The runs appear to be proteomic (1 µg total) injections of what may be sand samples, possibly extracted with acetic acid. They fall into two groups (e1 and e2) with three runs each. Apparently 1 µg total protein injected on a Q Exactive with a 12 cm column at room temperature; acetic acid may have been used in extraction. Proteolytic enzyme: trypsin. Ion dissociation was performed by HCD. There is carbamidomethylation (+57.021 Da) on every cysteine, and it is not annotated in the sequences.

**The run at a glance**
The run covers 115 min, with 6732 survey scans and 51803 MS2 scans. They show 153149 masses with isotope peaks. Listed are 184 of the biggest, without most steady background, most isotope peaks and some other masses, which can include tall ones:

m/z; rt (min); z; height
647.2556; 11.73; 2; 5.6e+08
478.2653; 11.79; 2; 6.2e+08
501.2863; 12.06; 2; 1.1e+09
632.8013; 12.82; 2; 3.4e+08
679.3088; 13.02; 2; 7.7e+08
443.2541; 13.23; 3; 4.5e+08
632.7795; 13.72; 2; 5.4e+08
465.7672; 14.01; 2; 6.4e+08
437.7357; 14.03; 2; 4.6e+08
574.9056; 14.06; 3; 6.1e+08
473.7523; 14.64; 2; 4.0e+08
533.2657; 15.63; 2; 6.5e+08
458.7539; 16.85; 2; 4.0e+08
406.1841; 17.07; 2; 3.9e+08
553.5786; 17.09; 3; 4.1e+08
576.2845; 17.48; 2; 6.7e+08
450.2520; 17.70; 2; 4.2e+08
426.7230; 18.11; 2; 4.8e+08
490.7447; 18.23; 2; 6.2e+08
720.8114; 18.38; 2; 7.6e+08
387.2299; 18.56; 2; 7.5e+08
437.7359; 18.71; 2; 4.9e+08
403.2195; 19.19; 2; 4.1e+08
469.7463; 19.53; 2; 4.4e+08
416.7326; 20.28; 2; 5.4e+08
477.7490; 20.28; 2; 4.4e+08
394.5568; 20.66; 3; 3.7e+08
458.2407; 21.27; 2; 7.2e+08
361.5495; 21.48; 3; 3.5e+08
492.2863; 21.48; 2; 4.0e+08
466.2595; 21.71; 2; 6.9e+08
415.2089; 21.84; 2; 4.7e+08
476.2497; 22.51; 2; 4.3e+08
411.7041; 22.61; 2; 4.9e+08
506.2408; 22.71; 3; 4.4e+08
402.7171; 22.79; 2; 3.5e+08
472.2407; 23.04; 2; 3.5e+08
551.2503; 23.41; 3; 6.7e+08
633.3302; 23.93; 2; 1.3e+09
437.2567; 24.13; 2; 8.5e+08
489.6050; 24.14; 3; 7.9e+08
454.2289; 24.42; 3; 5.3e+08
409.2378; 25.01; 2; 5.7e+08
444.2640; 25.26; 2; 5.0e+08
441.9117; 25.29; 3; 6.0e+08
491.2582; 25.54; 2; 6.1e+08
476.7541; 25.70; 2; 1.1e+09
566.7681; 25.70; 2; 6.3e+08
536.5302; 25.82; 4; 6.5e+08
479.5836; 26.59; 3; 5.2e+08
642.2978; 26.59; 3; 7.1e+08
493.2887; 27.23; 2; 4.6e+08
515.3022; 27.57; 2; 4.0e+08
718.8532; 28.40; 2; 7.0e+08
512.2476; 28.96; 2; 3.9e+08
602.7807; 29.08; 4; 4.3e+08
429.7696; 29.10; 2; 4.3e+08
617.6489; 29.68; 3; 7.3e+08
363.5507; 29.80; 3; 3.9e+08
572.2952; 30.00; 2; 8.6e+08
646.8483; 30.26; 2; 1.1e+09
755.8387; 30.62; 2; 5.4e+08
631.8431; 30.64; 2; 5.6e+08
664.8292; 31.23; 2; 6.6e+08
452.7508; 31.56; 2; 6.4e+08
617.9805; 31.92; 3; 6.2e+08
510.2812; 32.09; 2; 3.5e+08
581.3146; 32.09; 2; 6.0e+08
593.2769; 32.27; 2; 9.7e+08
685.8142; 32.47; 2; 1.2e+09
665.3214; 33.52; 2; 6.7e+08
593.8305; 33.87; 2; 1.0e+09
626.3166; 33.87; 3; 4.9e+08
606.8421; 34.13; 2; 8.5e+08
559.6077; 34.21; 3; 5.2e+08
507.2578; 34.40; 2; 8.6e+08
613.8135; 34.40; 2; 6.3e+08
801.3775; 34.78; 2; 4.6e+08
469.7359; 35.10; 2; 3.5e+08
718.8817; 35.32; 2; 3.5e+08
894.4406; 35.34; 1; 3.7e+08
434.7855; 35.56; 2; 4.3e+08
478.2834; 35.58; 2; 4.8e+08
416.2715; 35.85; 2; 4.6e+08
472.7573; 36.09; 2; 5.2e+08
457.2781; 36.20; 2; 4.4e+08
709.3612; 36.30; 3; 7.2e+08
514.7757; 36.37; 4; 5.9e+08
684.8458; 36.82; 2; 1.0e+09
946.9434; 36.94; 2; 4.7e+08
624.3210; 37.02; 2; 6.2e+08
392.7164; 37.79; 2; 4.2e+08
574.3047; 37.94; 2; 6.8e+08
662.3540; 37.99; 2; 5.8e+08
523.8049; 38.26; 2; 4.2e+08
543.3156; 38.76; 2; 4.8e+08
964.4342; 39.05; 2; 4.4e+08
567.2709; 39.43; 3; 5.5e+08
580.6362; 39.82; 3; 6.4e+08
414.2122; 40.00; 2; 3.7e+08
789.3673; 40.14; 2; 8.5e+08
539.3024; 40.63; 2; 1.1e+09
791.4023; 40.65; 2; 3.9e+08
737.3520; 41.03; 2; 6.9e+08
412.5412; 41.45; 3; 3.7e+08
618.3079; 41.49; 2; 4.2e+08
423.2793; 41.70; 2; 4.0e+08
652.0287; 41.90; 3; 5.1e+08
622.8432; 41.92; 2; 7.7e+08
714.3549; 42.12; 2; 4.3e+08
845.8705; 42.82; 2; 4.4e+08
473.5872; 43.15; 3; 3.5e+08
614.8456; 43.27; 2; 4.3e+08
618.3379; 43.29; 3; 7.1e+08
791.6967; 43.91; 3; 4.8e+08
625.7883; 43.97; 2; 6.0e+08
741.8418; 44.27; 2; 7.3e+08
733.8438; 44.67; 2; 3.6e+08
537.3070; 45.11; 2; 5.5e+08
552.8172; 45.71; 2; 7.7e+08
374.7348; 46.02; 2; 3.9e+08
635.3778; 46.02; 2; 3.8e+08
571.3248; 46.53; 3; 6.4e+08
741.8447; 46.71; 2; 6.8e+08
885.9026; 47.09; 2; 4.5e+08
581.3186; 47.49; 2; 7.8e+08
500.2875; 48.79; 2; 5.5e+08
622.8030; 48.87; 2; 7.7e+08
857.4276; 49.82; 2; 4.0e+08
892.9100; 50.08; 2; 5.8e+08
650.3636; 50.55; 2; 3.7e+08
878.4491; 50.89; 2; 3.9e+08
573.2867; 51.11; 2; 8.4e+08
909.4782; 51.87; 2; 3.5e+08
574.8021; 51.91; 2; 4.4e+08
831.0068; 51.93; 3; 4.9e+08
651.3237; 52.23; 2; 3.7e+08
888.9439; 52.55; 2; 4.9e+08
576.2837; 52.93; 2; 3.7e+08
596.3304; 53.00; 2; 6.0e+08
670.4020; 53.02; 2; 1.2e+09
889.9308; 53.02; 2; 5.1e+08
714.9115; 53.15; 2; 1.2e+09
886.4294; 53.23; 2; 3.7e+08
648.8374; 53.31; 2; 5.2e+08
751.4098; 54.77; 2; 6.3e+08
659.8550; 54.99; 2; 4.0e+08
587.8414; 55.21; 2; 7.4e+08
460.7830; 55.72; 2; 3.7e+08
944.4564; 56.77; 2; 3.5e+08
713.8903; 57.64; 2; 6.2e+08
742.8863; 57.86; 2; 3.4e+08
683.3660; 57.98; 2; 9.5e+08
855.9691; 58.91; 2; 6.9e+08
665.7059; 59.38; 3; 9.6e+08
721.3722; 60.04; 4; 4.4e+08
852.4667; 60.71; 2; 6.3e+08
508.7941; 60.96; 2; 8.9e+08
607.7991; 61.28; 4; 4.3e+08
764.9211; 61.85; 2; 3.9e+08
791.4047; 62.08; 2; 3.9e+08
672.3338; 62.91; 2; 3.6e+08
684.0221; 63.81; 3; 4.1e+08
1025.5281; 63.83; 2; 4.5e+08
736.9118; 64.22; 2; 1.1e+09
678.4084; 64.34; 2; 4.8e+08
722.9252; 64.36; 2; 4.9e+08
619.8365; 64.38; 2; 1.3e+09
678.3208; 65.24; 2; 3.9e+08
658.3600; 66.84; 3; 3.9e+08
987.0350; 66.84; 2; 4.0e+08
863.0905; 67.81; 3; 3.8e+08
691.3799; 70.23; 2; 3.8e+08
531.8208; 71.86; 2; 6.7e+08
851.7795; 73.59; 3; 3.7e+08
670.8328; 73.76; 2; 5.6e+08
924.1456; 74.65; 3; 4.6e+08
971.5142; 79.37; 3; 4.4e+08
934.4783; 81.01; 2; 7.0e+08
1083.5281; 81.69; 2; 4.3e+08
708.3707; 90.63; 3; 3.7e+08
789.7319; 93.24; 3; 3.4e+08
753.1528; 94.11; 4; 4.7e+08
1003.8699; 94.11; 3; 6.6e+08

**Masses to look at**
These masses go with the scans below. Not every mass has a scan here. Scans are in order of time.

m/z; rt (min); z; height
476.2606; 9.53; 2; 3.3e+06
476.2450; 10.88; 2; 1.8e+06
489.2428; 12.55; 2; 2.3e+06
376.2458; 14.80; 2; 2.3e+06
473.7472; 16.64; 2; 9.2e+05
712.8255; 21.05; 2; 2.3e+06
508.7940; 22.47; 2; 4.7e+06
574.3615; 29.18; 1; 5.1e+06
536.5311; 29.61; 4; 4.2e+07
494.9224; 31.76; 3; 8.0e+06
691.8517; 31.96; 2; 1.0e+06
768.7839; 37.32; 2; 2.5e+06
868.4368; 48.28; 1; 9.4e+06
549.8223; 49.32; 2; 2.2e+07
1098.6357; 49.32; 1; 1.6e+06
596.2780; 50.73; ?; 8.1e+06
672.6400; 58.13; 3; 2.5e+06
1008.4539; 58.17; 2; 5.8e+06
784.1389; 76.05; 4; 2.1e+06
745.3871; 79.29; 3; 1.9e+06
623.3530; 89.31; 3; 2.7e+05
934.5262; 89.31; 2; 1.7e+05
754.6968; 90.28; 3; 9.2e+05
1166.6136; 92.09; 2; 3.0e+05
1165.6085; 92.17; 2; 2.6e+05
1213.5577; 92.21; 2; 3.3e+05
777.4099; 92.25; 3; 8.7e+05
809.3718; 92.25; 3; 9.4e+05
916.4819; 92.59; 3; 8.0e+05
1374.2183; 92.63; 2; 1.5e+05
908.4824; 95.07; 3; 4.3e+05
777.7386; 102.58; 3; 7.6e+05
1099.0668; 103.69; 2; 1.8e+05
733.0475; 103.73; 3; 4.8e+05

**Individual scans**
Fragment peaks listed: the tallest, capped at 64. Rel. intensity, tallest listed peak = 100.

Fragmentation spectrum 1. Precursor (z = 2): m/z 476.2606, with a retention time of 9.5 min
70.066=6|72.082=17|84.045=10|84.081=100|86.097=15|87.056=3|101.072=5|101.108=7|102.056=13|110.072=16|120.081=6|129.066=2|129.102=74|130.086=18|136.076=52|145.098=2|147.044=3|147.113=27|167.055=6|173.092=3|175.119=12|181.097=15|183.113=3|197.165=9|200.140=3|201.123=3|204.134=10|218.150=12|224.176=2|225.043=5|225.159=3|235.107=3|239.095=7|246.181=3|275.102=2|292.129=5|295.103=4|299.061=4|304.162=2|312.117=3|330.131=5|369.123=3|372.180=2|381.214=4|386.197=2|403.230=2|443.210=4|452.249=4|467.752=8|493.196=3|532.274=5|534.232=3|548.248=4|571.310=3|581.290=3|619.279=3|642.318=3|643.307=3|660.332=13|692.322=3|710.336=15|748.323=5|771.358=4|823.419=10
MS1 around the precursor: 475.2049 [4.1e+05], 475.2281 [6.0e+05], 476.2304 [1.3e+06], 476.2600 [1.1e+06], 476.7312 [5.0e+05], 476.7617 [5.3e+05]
Peptide: KIEEAYAK (99%)
Peak assignments: Imm-E-H2O at 84.045; Imm-K-NH3 at 84.081; Imm-L/I at 86.097; a1 at 101.108; Imm-E at 102.056; y1-H2O at 129.102; y1-NH3 at 130.086; Imm-Y at 136.076; y1 at 147.113; y2-H2O at 200.140; y2-NH3 at 201.123; y2 at 218.150; b2-H2O at 224.176; b2-NH3 at 225.159; internal EEA-H2O at 312.117; internal EEA at 330.131; y3 at 381.214; internal IEEA at 443.210; y4 at 452.249; precursor-NH3²⁺ at 467.752; internal EEAY at 493.196; b5 at 571.310; y5 at 581.290; y6-H2O at 692.322; y6 at 710.336; y7 at 823.419

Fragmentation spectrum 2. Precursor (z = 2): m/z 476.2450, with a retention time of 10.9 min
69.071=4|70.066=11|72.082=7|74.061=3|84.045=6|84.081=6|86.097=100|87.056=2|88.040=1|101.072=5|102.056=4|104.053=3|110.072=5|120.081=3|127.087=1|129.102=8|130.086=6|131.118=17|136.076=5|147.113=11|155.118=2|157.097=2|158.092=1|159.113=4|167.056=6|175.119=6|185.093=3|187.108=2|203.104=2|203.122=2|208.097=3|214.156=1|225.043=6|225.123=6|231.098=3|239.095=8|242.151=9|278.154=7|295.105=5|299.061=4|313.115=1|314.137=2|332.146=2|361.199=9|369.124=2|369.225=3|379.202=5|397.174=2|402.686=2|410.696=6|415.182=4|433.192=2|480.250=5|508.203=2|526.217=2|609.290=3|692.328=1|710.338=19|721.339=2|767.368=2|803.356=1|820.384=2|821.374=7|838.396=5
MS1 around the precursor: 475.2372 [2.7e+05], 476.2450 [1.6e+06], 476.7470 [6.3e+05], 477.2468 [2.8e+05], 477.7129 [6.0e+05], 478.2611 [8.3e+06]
Peptide: IQTETTMK (99%)
Peak assignments: Imm-T at 74.061; Imm-E-H2O at 84.045; Imm-K-NH3 at 84.081; Imm-L/I at 86.097; Imm-Q at 101.072; Imm-E at 102.056; Imm-M at 104.053; y1-H2O at 129.102; y1-NH3 at 130.086; y1 at 147.113; internal TT-H2O at 185.093; internal TT at 203.104; a2 at 214.156; b2-NH3 at 225.123; internal TE at 231.098; b2 at 242.151; y2 at 278.154; internal TET-H2O at 314.137; internal TET at 332.146; y3 at 379.202; y7-H2O²⁺ at 410.696; internal TETT at 433.192; y4 at 480.250; y5 at 609.290; y6-H2O at 692.328; y6 at 710.338; y7-H2O at 820.384; y7-NH3 at 821.374; y7 at 838.396

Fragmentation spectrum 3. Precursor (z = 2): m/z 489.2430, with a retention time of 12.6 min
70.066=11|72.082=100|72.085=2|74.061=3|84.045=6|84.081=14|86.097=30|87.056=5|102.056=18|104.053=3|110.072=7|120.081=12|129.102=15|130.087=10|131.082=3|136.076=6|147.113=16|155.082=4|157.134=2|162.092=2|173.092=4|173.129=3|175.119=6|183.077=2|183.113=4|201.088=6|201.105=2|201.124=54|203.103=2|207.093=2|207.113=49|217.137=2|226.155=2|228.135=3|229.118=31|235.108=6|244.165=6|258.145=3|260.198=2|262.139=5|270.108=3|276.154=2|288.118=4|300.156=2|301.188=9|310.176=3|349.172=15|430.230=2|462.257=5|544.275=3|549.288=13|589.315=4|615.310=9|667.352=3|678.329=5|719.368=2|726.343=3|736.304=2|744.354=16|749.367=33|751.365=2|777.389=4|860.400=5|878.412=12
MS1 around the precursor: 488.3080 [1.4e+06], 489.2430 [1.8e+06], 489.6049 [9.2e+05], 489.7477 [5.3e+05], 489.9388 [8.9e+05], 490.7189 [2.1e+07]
Peptide: VEAESLSDK (99%)
Peak assignments: Imm-V at 72.082; Imm-E-H2O at 84.045; Imm-K-NH3 at 84.081; Imm-L/I at 86.097; Imm-E at 102.056; y1-H2O at 129.102; y1-NH3 at 130.087; y1 at 147.113; internal EA-CO at 173.092; internal EA-H2O at 183.077; internal EA at 201.088; a2 at 201.124; b2 at 229.118; y2 at 262.139; internal AES-H2O at 270.108; internal AES at 288.118; b3 at 300.156; y3 at 349.172; y4 at 462.257; y5 at 549.288; y6 at 678.329; y7 at 749.367; y8-H2O at 860.400; y8 at 878.412

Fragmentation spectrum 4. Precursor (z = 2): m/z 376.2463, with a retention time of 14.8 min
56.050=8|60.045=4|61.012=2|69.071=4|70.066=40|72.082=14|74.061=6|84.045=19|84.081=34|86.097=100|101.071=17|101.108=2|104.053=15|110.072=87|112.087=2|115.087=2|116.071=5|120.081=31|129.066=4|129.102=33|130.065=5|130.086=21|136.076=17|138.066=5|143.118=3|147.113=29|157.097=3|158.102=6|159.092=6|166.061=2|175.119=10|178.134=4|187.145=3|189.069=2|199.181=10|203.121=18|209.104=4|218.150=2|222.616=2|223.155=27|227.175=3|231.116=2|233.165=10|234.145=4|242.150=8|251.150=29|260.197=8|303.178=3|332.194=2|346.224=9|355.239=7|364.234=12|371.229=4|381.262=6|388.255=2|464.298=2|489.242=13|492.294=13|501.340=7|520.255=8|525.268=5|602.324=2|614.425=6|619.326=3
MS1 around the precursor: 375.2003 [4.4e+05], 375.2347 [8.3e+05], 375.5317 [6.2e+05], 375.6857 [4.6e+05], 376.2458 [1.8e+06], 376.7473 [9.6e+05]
Peptide: HLGAIIK (90%)
Peak assignments: Imm-K-NH3 at 84.081; Imm-L/I at 86.097; internal GA-CO at 101.071; Imm-K at 101.108; Imm-H at 110.072; internal GA at 129.066; y1-H2O at 129.102; y1-NH3 at 130.086; y1 at 147.113; internal II-CO at 199.181; a2 at 223.155; internal II at 227.175; internal LGA at 242.150; b2 at 251.150; y2 at 260.197; a5 at 464.298; b5 at 492.294; y5 at 501.340; y6 at 614.425

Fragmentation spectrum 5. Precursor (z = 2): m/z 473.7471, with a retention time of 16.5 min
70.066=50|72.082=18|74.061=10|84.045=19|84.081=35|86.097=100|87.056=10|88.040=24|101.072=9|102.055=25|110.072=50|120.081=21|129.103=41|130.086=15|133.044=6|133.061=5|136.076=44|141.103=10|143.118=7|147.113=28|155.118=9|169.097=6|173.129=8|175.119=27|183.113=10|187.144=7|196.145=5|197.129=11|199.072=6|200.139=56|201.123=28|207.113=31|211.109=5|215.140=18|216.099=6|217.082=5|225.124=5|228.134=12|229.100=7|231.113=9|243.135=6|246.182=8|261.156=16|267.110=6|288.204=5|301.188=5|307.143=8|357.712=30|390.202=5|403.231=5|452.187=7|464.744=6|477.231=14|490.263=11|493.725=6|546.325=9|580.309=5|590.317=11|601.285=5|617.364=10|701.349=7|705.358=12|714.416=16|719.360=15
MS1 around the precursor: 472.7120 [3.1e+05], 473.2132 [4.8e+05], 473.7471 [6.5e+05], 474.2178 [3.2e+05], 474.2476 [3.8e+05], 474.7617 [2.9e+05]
Peptide: NLELSENK (95%)
Peak assignments: Imm-E-H2O at 84.045; Imm-K-NH3 at 84.081; Imm-L/I at 86.097; a1 at 87.056; Imm-E at 102.055; y1-H2O at 129.103; y1-NH3 at 130.086; y1 at 147.113; a2 at 200.139; b2-NH3 at 211.109; b2 at 228.134; y2 at 261.156; y3 at 390.202; precursor-H2O²⁺ at 464.744; y4 at 477.231; y5 at 590.317; y6-H2O at 701.349; y6 at 719.360

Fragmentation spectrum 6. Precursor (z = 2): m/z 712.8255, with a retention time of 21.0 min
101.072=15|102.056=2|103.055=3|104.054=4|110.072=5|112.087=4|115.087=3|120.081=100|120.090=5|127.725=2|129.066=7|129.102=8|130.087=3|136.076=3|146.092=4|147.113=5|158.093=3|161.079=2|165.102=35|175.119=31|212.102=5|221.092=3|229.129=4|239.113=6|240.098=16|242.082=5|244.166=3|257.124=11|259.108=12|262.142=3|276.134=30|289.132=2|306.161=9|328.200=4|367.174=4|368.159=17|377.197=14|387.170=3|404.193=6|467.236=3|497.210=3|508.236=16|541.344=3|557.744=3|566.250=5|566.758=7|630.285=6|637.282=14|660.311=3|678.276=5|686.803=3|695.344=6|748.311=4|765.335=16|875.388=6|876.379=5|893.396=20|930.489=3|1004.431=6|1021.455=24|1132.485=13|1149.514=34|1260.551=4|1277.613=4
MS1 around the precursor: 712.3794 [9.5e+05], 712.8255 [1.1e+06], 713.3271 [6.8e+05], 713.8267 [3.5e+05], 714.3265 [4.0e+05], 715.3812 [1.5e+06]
Peptide: FQQQQQEMAMR (99%)
Peak assignments: Imm-Q at 101.072; Imm-E at 102.056; Imm-M at 104.054; Imm-R-NH3 at 112.087; Imm-F at 120.081; y1-NH3 at 158.093; y1 at 175.119; internal QQ-CO at 229.129; internal QQ at 257.124; b2-NH3 at 259.108; b2 at 276.134; y2-NH3 at 289.132; y2 at 306.161; y3 at 377.197; b3-NH3 at 387.170; b3 at 404.193; y4 at 508.236; y9-H2O²⁺ at 566.250; y10-H2O²⁺ at 630.285; y5 at 637.282; b5 at 660.311; y6-NH3 at 748.311; y6 at 765.335; y7-H2O at 875.388; y7 at 893.396; y8-NH3 at 1004.431; y8 at 1021.455; y9-NH3 at 1132.485; y9 at 1149.514; y10-NH3 at 1260.551

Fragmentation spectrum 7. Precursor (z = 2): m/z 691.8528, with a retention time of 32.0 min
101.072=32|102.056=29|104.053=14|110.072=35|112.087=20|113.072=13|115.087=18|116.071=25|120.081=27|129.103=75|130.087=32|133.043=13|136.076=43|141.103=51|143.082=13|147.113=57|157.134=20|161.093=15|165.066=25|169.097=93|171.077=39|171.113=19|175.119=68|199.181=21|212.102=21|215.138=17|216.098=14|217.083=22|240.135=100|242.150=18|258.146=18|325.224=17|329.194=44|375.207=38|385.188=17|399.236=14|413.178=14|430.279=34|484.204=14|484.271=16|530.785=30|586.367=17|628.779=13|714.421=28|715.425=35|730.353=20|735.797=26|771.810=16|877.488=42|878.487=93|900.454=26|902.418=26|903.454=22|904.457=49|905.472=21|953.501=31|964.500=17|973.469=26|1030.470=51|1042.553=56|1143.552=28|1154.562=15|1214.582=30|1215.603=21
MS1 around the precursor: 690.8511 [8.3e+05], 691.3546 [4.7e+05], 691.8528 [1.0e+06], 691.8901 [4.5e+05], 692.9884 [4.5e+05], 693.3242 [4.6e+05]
Peptide: PAAIGASLEEDGPR (99%)
Peak assignments: Imm-E at 102.056; Imm-R-NH3 at 112.087; a2 at 141.103; b2 at 169.097; y1 at 175.119; internal GAS at 216.098; b3 at 240.135; internal AIG at 242.150; y3 at 329.194; y8 at 902.418; y9 at 973.469; y10 at 1030.470; y11 at 1143.552; y12 at 1214.582

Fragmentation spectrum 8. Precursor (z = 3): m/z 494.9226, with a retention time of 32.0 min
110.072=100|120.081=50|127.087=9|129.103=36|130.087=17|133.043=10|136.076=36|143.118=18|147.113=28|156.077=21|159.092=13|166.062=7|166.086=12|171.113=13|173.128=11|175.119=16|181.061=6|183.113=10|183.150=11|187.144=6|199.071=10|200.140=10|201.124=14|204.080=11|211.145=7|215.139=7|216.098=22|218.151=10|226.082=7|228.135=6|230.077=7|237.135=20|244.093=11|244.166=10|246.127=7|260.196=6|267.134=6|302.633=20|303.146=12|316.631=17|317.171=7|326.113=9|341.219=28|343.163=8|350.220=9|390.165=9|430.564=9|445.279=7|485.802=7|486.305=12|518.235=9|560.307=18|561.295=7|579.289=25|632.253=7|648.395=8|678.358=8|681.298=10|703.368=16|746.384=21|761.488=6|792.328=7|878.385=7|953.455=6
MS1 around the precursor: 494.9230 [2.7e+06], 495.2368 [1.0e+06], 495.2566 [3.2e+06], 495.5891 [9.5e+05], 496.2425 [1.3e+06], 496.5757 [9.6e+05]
Peptide: HGDQGHFVKPTIF (35%)
Peak assignments: Imm-H at 110.072; Imm-F at 120.081; y1 at 166.086; b6²⁺ at 316.631; b7²⁺ at 390.165; b6 at 632.253; b8 at 878.385

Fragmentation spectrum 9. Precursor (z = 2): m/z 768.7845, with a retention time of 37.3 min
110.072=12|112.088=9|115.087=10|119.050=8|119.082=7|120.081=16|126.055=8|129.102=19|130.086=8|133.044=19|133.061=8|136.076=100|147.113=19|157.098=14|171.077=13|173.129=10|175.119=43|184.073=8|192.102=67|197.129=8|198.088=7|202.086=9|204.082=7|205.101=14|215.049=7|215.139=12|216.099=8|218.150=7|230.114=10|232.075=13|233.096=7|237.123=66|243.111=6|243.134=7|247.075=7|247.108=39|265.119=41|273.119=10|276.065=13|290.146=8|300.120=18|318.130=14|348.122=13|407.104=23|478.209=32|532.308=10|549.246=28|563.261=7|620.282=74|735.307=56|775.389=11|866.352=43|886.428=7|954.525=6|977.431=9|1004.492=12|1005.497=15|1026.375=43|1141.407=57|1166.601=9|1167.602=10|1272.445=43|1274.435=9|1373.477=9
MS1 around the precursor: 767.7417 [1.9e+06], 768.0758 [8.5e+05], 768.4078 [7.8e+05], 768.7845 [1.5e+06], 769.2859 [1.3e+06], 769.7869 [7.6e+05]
Peptide: YTMDCMDAAGMDR (99%)
Peak assignments: Imm-R-NH3 at 112.088; Imm-C(cam) at 133.044; Imm-Y at 136.076; y1 at 175.119; internal TM-CO at 205.101; internal TM at 233.096; a2 at 237.123; internal MD at 247.075; b2-H2O at 247.108; b2 at 265.119; y2-NH3 at 273.119; internal DC at 276.065; y2 at 290.146; internal TMD at 348.122; internal MDC at 407.104; y4 at 478.209; y5 at 549.246; y6 at 620.282; y7 at 735.307; y8 at 866.352; y9 at 1026.375; y10 at 1141.407; y11 at 1272.445

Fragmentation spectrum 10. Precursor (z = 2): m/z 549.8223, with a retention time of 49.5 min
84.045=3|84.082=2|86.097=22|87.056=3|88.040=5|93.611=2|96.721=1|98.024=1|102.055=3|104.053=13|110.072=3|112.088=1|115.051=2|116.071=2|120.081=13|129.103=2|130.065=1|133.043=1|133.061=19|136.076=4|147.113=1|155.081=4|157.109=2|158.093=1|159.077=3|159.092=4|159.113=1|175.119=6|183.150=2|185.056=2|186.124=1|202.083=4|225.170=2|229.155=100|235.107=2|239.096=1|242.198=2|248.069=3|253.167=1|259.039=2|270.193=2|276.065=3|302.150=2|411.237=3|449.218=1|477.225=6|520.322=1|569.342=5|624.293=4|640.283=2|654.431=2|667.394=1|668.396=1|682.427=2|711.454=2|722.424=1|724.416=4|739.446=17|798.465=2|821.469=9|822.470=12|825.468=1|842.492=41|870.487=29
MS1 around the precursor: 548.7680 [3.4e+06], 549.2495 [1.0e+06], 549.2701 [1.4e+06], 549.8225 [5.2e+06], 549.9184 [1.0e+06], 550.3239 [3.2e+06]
Peptide: RIPTTIGMPL (98%)
Peak assignments: Imm-L/I at 86.097; Imm-M at 104.053; Imm-R-NH3 at 112.088; y2 at 229.155; a2 at 242.198; b2-NH3 at 253.167; b2 at 270.193; b5 at 569.342; a6 at 654.431; b6 at 682.427; a7 at 711.454; b7-NH3 at 722.424; b7 at 739.446; a8 at 842.492; b8 at 870.487

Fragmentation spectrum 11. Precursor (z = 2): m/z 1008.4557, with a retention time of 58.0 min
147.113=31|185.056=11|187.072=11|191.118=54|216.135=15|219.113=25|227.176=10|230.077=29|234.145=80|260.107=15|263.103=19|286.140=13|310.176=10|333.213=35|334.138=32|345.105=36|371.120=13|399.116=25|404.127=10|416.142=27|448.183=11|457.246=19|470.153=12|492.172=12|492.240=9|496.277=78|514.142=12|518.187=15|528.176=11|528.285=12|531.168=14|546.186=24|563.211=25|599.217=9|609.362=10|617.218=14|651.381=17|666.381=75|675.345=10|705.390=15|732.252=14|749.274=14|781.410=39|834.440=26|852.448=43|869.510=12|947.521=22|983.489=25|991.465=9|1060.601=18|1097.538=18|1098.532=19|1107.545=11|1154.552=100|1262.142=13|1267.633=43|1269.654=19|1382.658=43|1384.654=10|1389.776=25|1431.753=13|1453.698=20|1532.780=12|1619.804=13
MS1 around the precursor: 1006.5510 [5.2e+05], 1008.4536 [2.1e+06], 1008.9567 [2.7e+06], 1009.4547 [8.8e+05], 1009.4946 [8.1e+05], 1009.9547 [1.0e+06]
Peptide: AFDNDADLGNMADGLYVSK (99%)
Peak assignments: y1 at 147.113; internal DA at 187.072; a2 at 191.118; y2-H2O at 216.135; b2 at 219.113; internal DN at 230.077; y2 at 234.145; internal FD at 263.103; internal DLG at 286.140; y3 at 333.213; b3 at 334.138; internal DND at 345.105; internal DNDA at 416.142; b4 at 448.183; internal FDND at 492.172; y4 at 496.277; b5-NH3 at 546.186; b5 at 563.211; y5 at 609.362; b6-NH3 at 617.218; y6 at 666.381; b7-NH3 at 732.252; b7 at 749.274; y7 at 781.410; y8-H2O at 834.440; y8 at 852.448; y9 at 983.489; y10 at 1097.538; y10+i at 1098.532; y11 at 1154.552; y12 at 1267.633; y13 at 1382.658; y14 at 1453.698

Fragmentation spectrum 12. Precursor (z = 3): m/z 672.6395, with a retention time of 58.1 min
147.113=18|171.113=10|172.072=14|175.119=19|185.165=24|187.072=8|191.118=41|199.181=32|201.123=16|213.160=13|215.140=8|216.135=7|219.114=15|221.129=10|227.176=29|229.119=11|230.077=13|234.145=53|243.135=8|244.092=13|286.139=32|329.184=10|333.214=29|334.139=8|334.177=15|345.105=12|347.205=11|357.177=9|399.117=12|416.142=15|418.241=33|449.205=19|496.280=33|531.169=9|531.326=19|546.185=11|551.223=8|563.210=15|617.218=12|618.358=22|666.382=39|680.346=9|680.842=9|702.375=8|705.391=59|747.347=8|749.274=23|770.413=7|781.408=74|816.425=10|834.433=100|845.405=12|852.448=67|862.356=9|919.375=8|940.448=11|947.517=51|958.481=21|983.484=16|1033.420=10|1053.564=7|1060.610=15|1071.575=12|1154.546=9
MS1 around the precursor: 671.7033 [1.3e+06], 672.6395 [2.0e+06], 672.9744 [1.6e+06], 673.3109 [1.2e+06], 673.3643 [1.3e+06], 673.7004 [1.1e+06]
The same neutral mass as scan 11, at another charge and at about the same time. Shared peaks include scan 11's y2, y3, y4, y6, y7, y8, y9 and y11.
Peptide: AFDNDADLGNMADGLYVSK (99%)
Peak assignments: y1 at 147.113; internal LG at 171.113; internal GN at 172.072; internal DA at 187.072; a2 at 191.118; internal DL-CO at 201.123; y2-H2O at 216.135; b2 at 219.114; internal DL at 229.119; internal DN at 230.077; y2 at 234.145; internal ADG at 244.092; internal DLG at 286.139; y3 at 333.214; b3 at 334.139; internal GLY at 334.177; internal DND at 345.105; internal ADLG at 357.177; internal DNDA at 416.142; internal DGLY at 449.205; y4 at 496.280; b5-NH3 at 546.185; b5 at 563.210; b6-NH3 at 617.218; y6 at 666.382; b7 at 749.274; y7 at 781.408; y8-H2O at 834.433; y8 at 852.448; b8 at 862.356; b9 at 919.375; y9 at 983.484; b10 at 1033.420; y11 at 1154.546

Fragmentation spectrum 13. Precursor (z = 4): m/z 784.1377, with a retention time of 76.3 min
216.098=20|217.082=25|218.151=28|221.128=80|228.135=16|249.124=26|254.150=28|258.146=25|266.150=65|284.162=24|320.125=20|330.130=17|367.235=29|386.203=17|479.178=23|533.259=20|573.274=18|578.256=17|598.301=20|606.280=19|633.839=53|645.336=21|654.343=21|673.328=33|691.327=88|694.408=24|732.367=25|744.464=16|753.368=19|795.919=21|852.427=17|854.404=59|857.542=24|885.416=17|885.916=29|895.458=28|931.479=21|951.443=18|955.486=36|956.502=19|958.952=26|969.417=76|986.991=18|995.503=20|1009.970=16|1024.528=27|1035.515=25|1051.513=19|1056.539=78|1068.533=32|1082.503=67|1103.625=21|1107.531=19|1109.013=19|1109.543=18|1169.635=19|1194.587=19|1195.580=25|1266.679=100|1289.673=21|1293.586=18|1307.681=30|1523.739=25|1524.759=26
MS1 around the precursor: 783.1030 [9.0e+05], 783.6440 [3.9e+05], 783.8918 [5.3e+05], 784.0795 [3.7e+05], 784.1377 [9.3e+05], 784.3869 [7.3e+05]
Peptide: TDPSVSAMVGIHNTLPVSMIIDYGTEEQK selected as M+1 (85%); alternatively TDPSVSAMVGIHN[Deamidated]TLPVSMIIDYGTEEQK (5%)
Deamidation and a 13C precursor both add about 1 Da.
Peak assignments for the leading candidate: b2 at 217.082; y2-NH3 at 258.146; internal PSV-H2O at 266.150; internal PSV at 284.162; y3-H2O at 386.203; y4 at 533.259; internal PSVSAM at 573.274; y6 at 691.327; y8 at 969.417; y9 at 1082.503; b12 at 1195.580

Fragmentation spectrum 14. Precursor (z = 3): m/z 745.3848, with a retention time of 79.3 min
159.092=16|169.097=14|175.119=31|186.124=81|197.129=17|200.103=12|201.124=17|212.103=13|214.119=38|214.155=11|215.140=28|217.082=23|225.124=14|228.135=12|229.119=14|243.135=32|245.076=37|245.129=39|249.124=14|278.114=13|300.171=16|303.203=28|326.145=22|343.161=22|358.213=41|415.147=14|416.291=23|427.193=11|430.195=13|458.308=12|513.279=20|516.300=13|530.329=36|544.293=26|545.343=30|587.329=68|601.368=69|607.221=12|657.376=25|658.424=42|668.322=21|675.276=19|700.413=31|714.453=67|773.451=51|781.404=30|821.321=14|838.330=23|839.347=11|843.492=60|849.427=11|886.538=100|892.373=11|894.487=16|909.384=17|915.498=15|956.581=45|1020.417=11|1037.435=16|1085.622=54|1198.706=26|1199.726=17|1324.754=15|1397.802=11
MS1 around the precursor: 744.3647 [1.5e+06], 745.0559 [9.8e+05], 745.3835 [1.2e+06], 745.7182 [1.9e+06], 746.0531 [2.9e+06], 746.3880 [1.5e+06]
Peptide: DETSFVETPNNILDLSIAVR selected as M+1 (90%)
Peak assignments: y1 at 175.119; a2 at 217.082; b2 at 245.076; internal PNN at 326.145; b4-H2O at 415.147; internal TPNN at 427.193; y4 at 458.308; y5 at 545.343; y6 at 658.424; y7 at 773.451; y8 at 886.538; b8 at 909.384; y12 at 1324.754

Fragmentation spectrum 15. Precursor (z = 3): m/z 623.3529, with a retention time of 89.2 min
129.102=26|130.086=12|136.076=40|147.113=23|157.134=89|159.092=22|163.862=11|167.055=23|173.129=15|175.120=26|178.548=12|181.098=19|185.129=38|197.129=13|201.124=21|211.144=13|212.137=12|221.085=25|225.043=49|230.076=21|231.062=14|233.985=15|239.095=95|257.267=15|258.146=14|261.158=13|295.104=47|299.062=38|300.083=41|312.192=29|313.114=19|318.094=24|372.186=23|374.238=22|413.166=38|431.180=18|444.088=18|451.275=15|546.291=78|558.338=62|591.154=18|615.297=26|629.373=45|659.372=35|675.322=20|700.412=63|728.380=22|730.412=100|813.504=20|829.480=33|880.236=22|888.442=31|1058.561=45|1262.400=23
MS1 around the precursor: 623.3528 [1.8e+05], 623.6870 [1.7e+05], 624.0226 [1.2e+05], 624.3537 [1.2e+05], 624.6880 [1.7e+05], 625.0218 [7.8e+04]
Peptide: AIDDSLLPTLVAIGDNLK (99%)
Peak assignments: y1-H2O at 129.102; y1-NH3 at 130.086; y1 at 147.113; a2 at 157.134; b2 at 185.129; internal DDS-H2O at 300.083; internal LPT at 312.192; internal DDS at 318.094; y3 at 374.238; internal IDDS at 431.180; y5 at 546.291; b6 at 615.297; y6 at 659.372; b7 at 728.380; y7 at 730.412; y8 at 829.480

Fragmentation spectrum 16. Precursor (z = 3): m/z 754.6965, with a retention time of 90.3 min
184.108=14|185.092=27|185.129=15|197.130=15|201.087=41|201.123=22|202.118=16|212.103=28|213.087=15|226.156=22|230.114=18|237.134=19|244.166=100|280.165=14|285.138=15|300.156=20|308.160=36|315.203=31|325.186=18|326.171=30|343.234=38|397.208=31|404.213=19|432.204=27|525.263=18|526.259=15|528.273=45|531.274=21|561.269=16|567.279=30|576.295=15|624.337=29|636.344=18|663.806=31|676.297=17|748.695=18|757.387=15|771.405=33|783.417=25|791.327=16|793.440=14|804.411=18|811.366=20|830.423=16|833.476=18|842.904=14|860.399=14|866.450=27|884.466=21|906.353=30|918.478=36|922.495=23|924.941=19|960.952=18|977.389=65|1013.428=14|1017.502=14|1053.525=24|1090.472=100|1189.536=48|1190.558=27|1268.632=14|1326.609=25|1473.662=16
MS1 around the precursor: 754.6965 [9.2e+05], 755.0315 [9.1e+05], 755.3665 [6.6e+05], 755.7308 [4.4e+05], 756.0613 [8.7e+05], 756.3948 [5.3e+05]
Peptide: QTIAEVFFHVLADDDMDAPK (99%)
Peak assignments: internal IA at 185.129; internal AE at 201.087; a2 at 202.118; b2-H2O at 212.103; b2-NH3 at 213.087; y2-H2O at 226.156; b2 at 230.114; internal HV at 237.134; y2 at 244.166; internal FH at 285.138; internal AEV at 300.156; y3 at 315.203; b3-H2O at 325.186; b3-NH3 at 326.171; b4-NH3 at 397.208; internal FFH at 432.204; b5-H2O at 525.263; b5-NH3 at 526.259; b9-H2O²⁺ at 528.273; internal VFFH at 531.274; y5 at 561.269; b6-H2O at 624.337; y12²⁺ at 663.806; y6 at 676.297; precursor-H2O³⁺ at 748.695; b7-H2O at 771.405; y7 at 791.327; b15-NH3²⁺ at 842.904; y15²⁺ at 860.399; y8 at 906.353; b8-H2O at 918.478; y16²⁺ at 924.941; y9 at 977.389; y10 at 1090.472; y11 at 1189.536; y12 at 1326.609; y13 at 1473.662

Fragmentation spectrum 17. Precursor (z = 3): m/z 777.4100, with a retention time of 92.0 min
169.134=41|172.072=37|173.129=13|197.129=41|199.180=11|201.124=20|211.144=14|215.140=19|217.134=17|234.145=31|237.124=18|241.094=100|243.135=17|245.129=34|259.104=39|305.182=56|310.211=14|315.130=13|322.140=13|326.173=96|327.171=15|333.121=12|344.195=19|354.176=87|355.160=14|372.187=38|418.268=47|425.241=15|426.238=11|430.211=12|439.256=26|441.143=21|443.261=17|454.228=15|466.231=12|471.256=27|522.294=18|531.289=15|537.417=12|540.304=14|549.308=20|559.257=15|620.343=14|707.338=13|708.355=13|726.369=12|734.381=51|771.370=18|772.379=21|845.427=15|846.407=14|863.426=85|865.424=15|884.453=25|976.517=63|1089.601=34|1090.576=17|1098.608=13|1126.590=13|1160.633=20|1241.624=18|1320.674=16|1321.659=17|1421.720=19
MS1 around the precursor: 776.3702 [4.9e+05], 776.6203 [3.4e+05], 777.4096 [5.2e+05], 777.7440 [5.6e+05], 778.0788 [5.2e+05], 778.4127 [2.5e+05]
Peptide: NGSIVPVEITCALLENAMIASK (99%)
Peak assignments: internal VP-CO at 169.134; b2 at 172.072; internal VP at 197.129; y4-NH3²⁺ at 201.124; internal IT at 215.140; y2 at 234.145; b3-H2O at 241.094; internal EI at 243.135; b3 at 259.104; y3 at 305.182; internal IVP at 310.211; internal ENA at 315.130; internal PVE at 326.173; internal TCA at 333.121; a4 at 344.195; b4-H2O at 354.176; b4-NH3 at 355.160; b4 at 372.187; y4 at 418.268; internal VPVE at 425.241; internal NAMI at 430.211; internal PVEI at 439.256; a5 at 443.261; b5-NH3 at 454.228; b5 at 471.256; y5-H2O at 531.289; internal PVEIT at 540.304; y5 at 549.308; y6 at 620.343; y7 at 734.381; y8-H2O at 845.427; y8-NH3 at 846.407; y8 at 863.426; y9 at 976.517; y10 at 1089.601; y11 at 1160.633; b12 at 1241.624; y12 at 1320.674; y13 at 1421.720

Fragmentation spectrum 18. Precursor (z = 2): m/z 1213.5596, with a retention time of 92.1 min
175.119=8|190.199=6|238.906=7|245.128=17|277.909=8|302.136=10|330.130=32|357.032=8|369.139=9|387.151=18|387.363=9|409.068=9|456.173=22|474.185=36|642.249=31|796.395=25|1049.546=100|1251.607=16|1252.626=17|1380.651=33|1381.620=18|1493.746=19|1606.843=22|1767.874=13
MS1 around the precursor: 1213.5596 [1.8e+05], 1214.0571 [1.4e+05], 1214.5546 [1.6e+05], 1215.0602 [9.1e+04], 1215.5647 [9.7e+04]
Peptide: [Acetyl]-TDAGSWCLIESDPGVFTEMLR (99%)
Peak assignments: y1 at 175.119; a3 at 302.136; b3 at 330.130; b4-H2O at 369.139; b4 at 387.151; b5-H2O at 456.173; b5 at 474.185; b6-H2O at 642.249; y6 at 796.395; y9 at 1049.546; y11 at 1251.607; y12 at 1380.651; y13 at 1493.746

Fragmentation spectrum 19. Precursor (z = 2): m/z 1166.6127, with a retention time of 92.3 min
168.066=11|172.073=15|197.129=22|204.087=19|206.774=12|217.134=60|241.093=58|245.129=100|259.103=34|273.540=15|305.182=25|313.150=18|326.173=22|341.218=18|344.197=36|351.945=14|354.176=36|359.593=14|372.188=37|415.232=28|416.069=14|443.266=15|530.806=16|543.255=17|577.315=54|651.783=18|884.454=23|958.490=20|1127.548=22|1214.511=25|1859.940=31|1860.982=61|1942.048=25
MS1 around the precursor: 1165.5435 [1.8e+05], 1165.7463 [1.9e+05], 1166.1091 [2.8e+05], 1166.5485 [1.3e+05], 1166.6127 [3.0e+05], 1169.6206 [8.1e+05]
Peptide: NGSIVPVEITCALLENAMIASK selected as M+2 (60%)
Peak assignments: b2 at 172.073; b3-H2O at 241.093; b3 at 259.103; y3 at 305.182; internal PVE at 326.173; b4-H2O at 354.176; b4 at 372.188; y9-H2O at 958.490; y17 at 1859.940

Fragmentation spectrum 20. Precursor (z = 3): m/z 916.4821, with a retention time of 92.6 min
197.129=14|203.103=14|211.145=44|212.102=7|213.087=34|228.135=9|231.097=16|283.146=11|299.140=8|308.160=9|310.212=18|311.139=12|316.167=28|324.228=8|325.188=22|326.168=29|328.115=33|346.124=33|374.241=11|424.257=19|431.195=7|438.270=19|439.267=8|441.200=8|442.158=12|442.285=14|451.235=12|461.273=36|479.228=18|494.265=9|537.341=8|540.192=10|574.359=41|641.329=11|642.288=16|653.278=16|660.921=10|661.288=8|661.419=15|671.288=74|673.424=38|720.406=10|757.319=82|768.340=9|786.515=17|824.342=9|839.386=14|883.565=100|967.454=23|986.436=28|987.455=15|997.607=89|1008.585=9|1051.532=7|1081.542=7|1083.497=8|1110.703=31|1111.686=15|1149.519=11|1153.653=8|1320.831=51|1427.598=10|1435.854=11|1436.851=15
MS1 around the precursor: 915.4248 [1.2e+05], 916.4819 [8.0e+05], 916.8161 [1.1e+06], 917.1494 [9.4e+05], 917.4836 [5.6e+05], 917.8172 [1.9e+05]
Peptide: TEDPDLPAFYYDPLINPIVLSNLK (99%)
Peak assignments: a2 at 203.103; internal LP at 211.145; internal NP at 212.102; b2-H2O at 213.087; internal IN at 228.135; b2 at 231.097; internal FY-CO at 283.146; internal PIV at 310.212; internal FY at 311.139; internal PAF at 316.167; internal PLI at 324.228; internal INP at 325.188; b3-H2O at 328.115; b3 at 346.124; y3 at 374.241; internal NPIV at 424.257; internal PLIN at 438.270; internal DPDL at 441.200; y8²⁺ at 442.285; y4 at 461.273; internal PAFY at 479.228; internal PDLPA at 494.265; b5-H2O at 540.192; y5 at 574.359; internal PDLPAF at 641.329; b6-H2O at 653.278; y12²⁺ at 660.921; y12²⁺+i at 661.419; b6 at 671.288; y6 at 673.424; internal PAFYYD at 757.319; b7 at 768.340; y7 at 786.515; b8 at 839.386; y8 at 883.565; b9 at 986.436; y9 at 997.607; y10 at 1110.703; b10 at 1149.519; y12 at 1320.831; b12 at 1427.598; y13 at 1435.854; y13+i at 1436.851

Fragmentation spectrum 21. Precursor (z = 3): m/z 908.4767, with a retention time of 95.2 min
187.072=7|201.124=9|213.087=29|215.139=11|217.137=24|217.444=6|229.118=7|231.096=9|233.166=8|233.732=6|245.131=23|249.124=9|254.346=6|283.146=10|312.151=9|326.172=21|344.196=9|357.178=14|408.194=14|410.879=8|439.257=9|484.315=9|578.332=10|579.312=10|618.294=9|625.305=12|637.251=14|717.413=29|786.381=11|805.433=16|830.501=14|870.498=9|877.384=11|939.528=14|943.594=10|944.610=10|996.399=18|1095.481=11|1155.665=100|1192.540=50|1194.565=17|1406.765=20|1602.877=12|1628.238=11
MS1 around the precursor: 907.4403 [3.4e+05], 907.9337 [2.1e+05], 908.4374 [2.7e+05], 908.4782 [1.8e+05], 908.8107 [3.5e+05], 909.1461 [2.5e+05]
Peptide: MIYFESIANPTMAVPDILGTIEVAK (90%)
Peak assignments: y2-NH3 at 201.124; a2 at 217.137; b2 at 245.131; internal PDI at 326.172; b3 at 408.194; internal PDIL at 439.257; y11²⁺ at 578.332; y7 at 717.413; y8 at 830.501; y9 at 943.594; y11 at 1155.665

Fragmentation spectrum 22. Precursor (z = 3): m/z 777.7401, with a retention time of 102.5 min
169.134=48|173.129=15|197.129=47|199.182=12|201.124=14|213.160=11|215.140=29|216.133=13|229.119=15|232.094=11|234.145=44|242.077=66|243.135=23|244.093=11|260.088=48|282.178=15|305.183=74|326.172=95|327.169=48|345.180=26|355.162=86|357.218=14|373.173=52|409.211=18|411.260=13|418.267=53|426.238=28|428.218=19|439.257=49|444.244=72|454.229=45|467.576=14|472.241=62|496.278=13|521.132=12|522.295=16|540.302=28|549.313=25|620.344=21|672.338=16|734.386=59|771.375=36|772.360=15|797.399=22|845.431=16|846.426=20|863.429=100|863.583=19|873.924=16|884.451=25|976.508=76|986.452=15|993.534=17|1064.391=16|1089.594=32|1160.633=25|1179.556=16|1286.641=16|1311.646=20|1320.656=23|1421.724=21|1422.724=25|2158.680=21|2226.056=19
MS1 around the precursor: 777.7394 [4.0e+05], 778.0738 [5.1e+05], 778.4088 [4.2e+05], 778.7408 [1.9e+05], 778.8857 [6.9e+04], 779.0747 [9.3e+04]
Against scan 17, the neutral mass is about 0.99 Da heavier. Shared peaks include scan 17's y6, y7, y8, y9, y10, y11, y12 and y13. Shifted by that mass: scan 17's b3 to 260.088, b4 to 373.173, b5 to 472.241.
Peptide: N[Deamidated]GSIVPVEITCALLENAMIASK (98%)
Peak assignments: internal VP-CO at 169.134; internal VP at 197.129; y4-NH3²⁺ at 201.124; internal IV at 213.160; internal IT at 215.140; y2-H2O at 216.133; internal VE at 229.119; a3 at 232.094; y2 at 234.145; b3-H2O at 242.077; internal EI at 243.135; internal EN at 244.093; b3 at 260.088; y3 at 305.183; internal PVE at 326.172; b4-H2O at 355.162; b4 at 373.173; y4 at 418.267; internal PVEI at 439.257; a5 at 444.244; b5-H2O at 454.229; b5 at 472.241; internal PVEIT at 540.302; y5 at 549.313; y6 at 620.344; y7 at 734.386; b8 at 797.399; y8 at 863.429; y9 at 976.508; b10-H2O at 993.534; y10 at 1089.594; y11 at 1160.633; y12 at 1320.656; y13 at 1421.724; y13+i at 1422.724

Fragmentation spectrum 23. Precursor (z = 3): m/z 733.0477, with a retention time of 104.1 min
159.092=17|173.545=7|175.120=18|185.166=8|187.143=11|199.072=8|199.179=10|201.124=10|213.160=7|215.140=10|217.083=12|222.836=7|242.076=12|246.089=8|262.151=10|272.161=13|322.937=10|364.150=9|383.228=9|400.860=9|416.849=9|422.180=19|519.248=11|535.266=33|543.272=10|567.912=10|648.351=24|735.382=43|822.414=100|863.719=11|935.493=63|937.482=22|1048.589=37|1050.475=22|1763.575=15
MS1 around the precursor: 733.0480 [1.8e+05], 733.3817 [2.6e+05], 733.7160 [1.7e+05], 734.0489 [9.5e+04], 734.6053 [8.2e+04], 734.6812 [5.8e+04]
Peptide: GSDTFDTLAAAVILSSLICSR (99%)
Peak assignments: y1 at 175.120; internal VI-CO at 185.166; internal TL-CO at 187.143; internal DT-H2O at 199.072; internal LS at 201.124; internal VI at 213.160; internal TL at 215.140; internal DT at 217.083; b3-H2O at 242.076; y2 at 262.151; internal DTF at 364.150; y3 at 422.180; y4 at 535.266; y5 at 648.351; y6 at 735.382; y7 at 822.414; y8 at 935.493; y9 at 1048.589; b11 at 1050.475

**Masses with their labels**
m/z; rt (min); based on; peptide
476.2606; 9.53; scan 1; KIEEAYAK
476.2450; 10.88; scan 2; IQTETTMK
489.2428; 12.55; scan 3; VEAESLSDK
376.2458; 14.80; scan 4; HLGAIIK
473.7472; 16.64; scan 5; NLELSENK
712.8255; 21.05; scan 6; FQQQQQEMAMR
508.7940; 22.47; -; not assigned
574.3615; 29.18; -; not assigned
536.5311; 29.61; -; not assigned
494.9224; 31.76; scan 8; HGDQGHFVKPTIF (only a guess)
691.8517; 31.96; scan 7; PAAIGASLEEDGPR
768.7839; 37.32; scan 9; YTMDCMDAAGMDR
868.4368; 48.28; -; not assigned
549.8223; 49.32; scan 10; RIPTTIGMPL
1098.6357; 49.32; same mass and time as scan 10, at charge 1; RIPTTIGMPL
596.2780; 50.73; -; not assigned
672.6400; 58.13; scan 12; AFDNDADLGNMADGLYVSK
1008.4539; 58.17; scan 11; AFDNDADLGNMADGLYVSK
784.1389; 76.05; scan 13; TDPSVSAMVGIHNTLPVSMIIDYGTEEQK selected as M+1
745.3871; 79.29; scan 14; DETSFVETPNNILDLSIAVR selected as M+1
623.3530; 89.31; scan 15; AIDDSLLPTLVAIGDNLK
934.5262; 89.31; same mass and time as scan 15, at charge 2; AIDDSLLPTLVAIGDNLK
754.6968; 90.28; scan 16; QTIAEVFFHVLADDDMDAPK
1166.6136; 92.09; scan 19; NGSIVPVEITCALLENAMIASK selected as M+2 (uncertain)
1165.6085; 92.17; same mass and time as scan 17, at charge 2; NGSIVPVEITCALLENAMIASK
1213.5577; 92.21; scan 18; [Acetyl]-TDAGSWCLIESDPGVFTEMLR
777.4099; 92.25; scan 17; NGSIVPVEITCALLENAMIASK
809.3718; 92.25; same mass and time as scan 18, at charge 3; [Acetyl]-TDAGSWCLIESDPGVFTEMLR
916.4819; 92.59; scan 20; TEDPDLPAFYYDPLINPIVLSNLK
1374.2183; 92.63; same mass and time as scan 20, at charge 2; TEDPDLPAFYYDPLINPIVLSNLK
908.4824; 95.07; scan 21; MIYFESIANPTMAVPDILGTIEVAK
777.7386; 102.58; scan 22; N[Deamidated]GSIVPVEITCALLENAMIASK
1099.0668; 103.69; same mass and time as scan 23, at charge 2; GSDTFDTLAAAVILSSLICSR
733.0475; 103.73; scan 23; GSDTFDTLAAAVILSSLICSR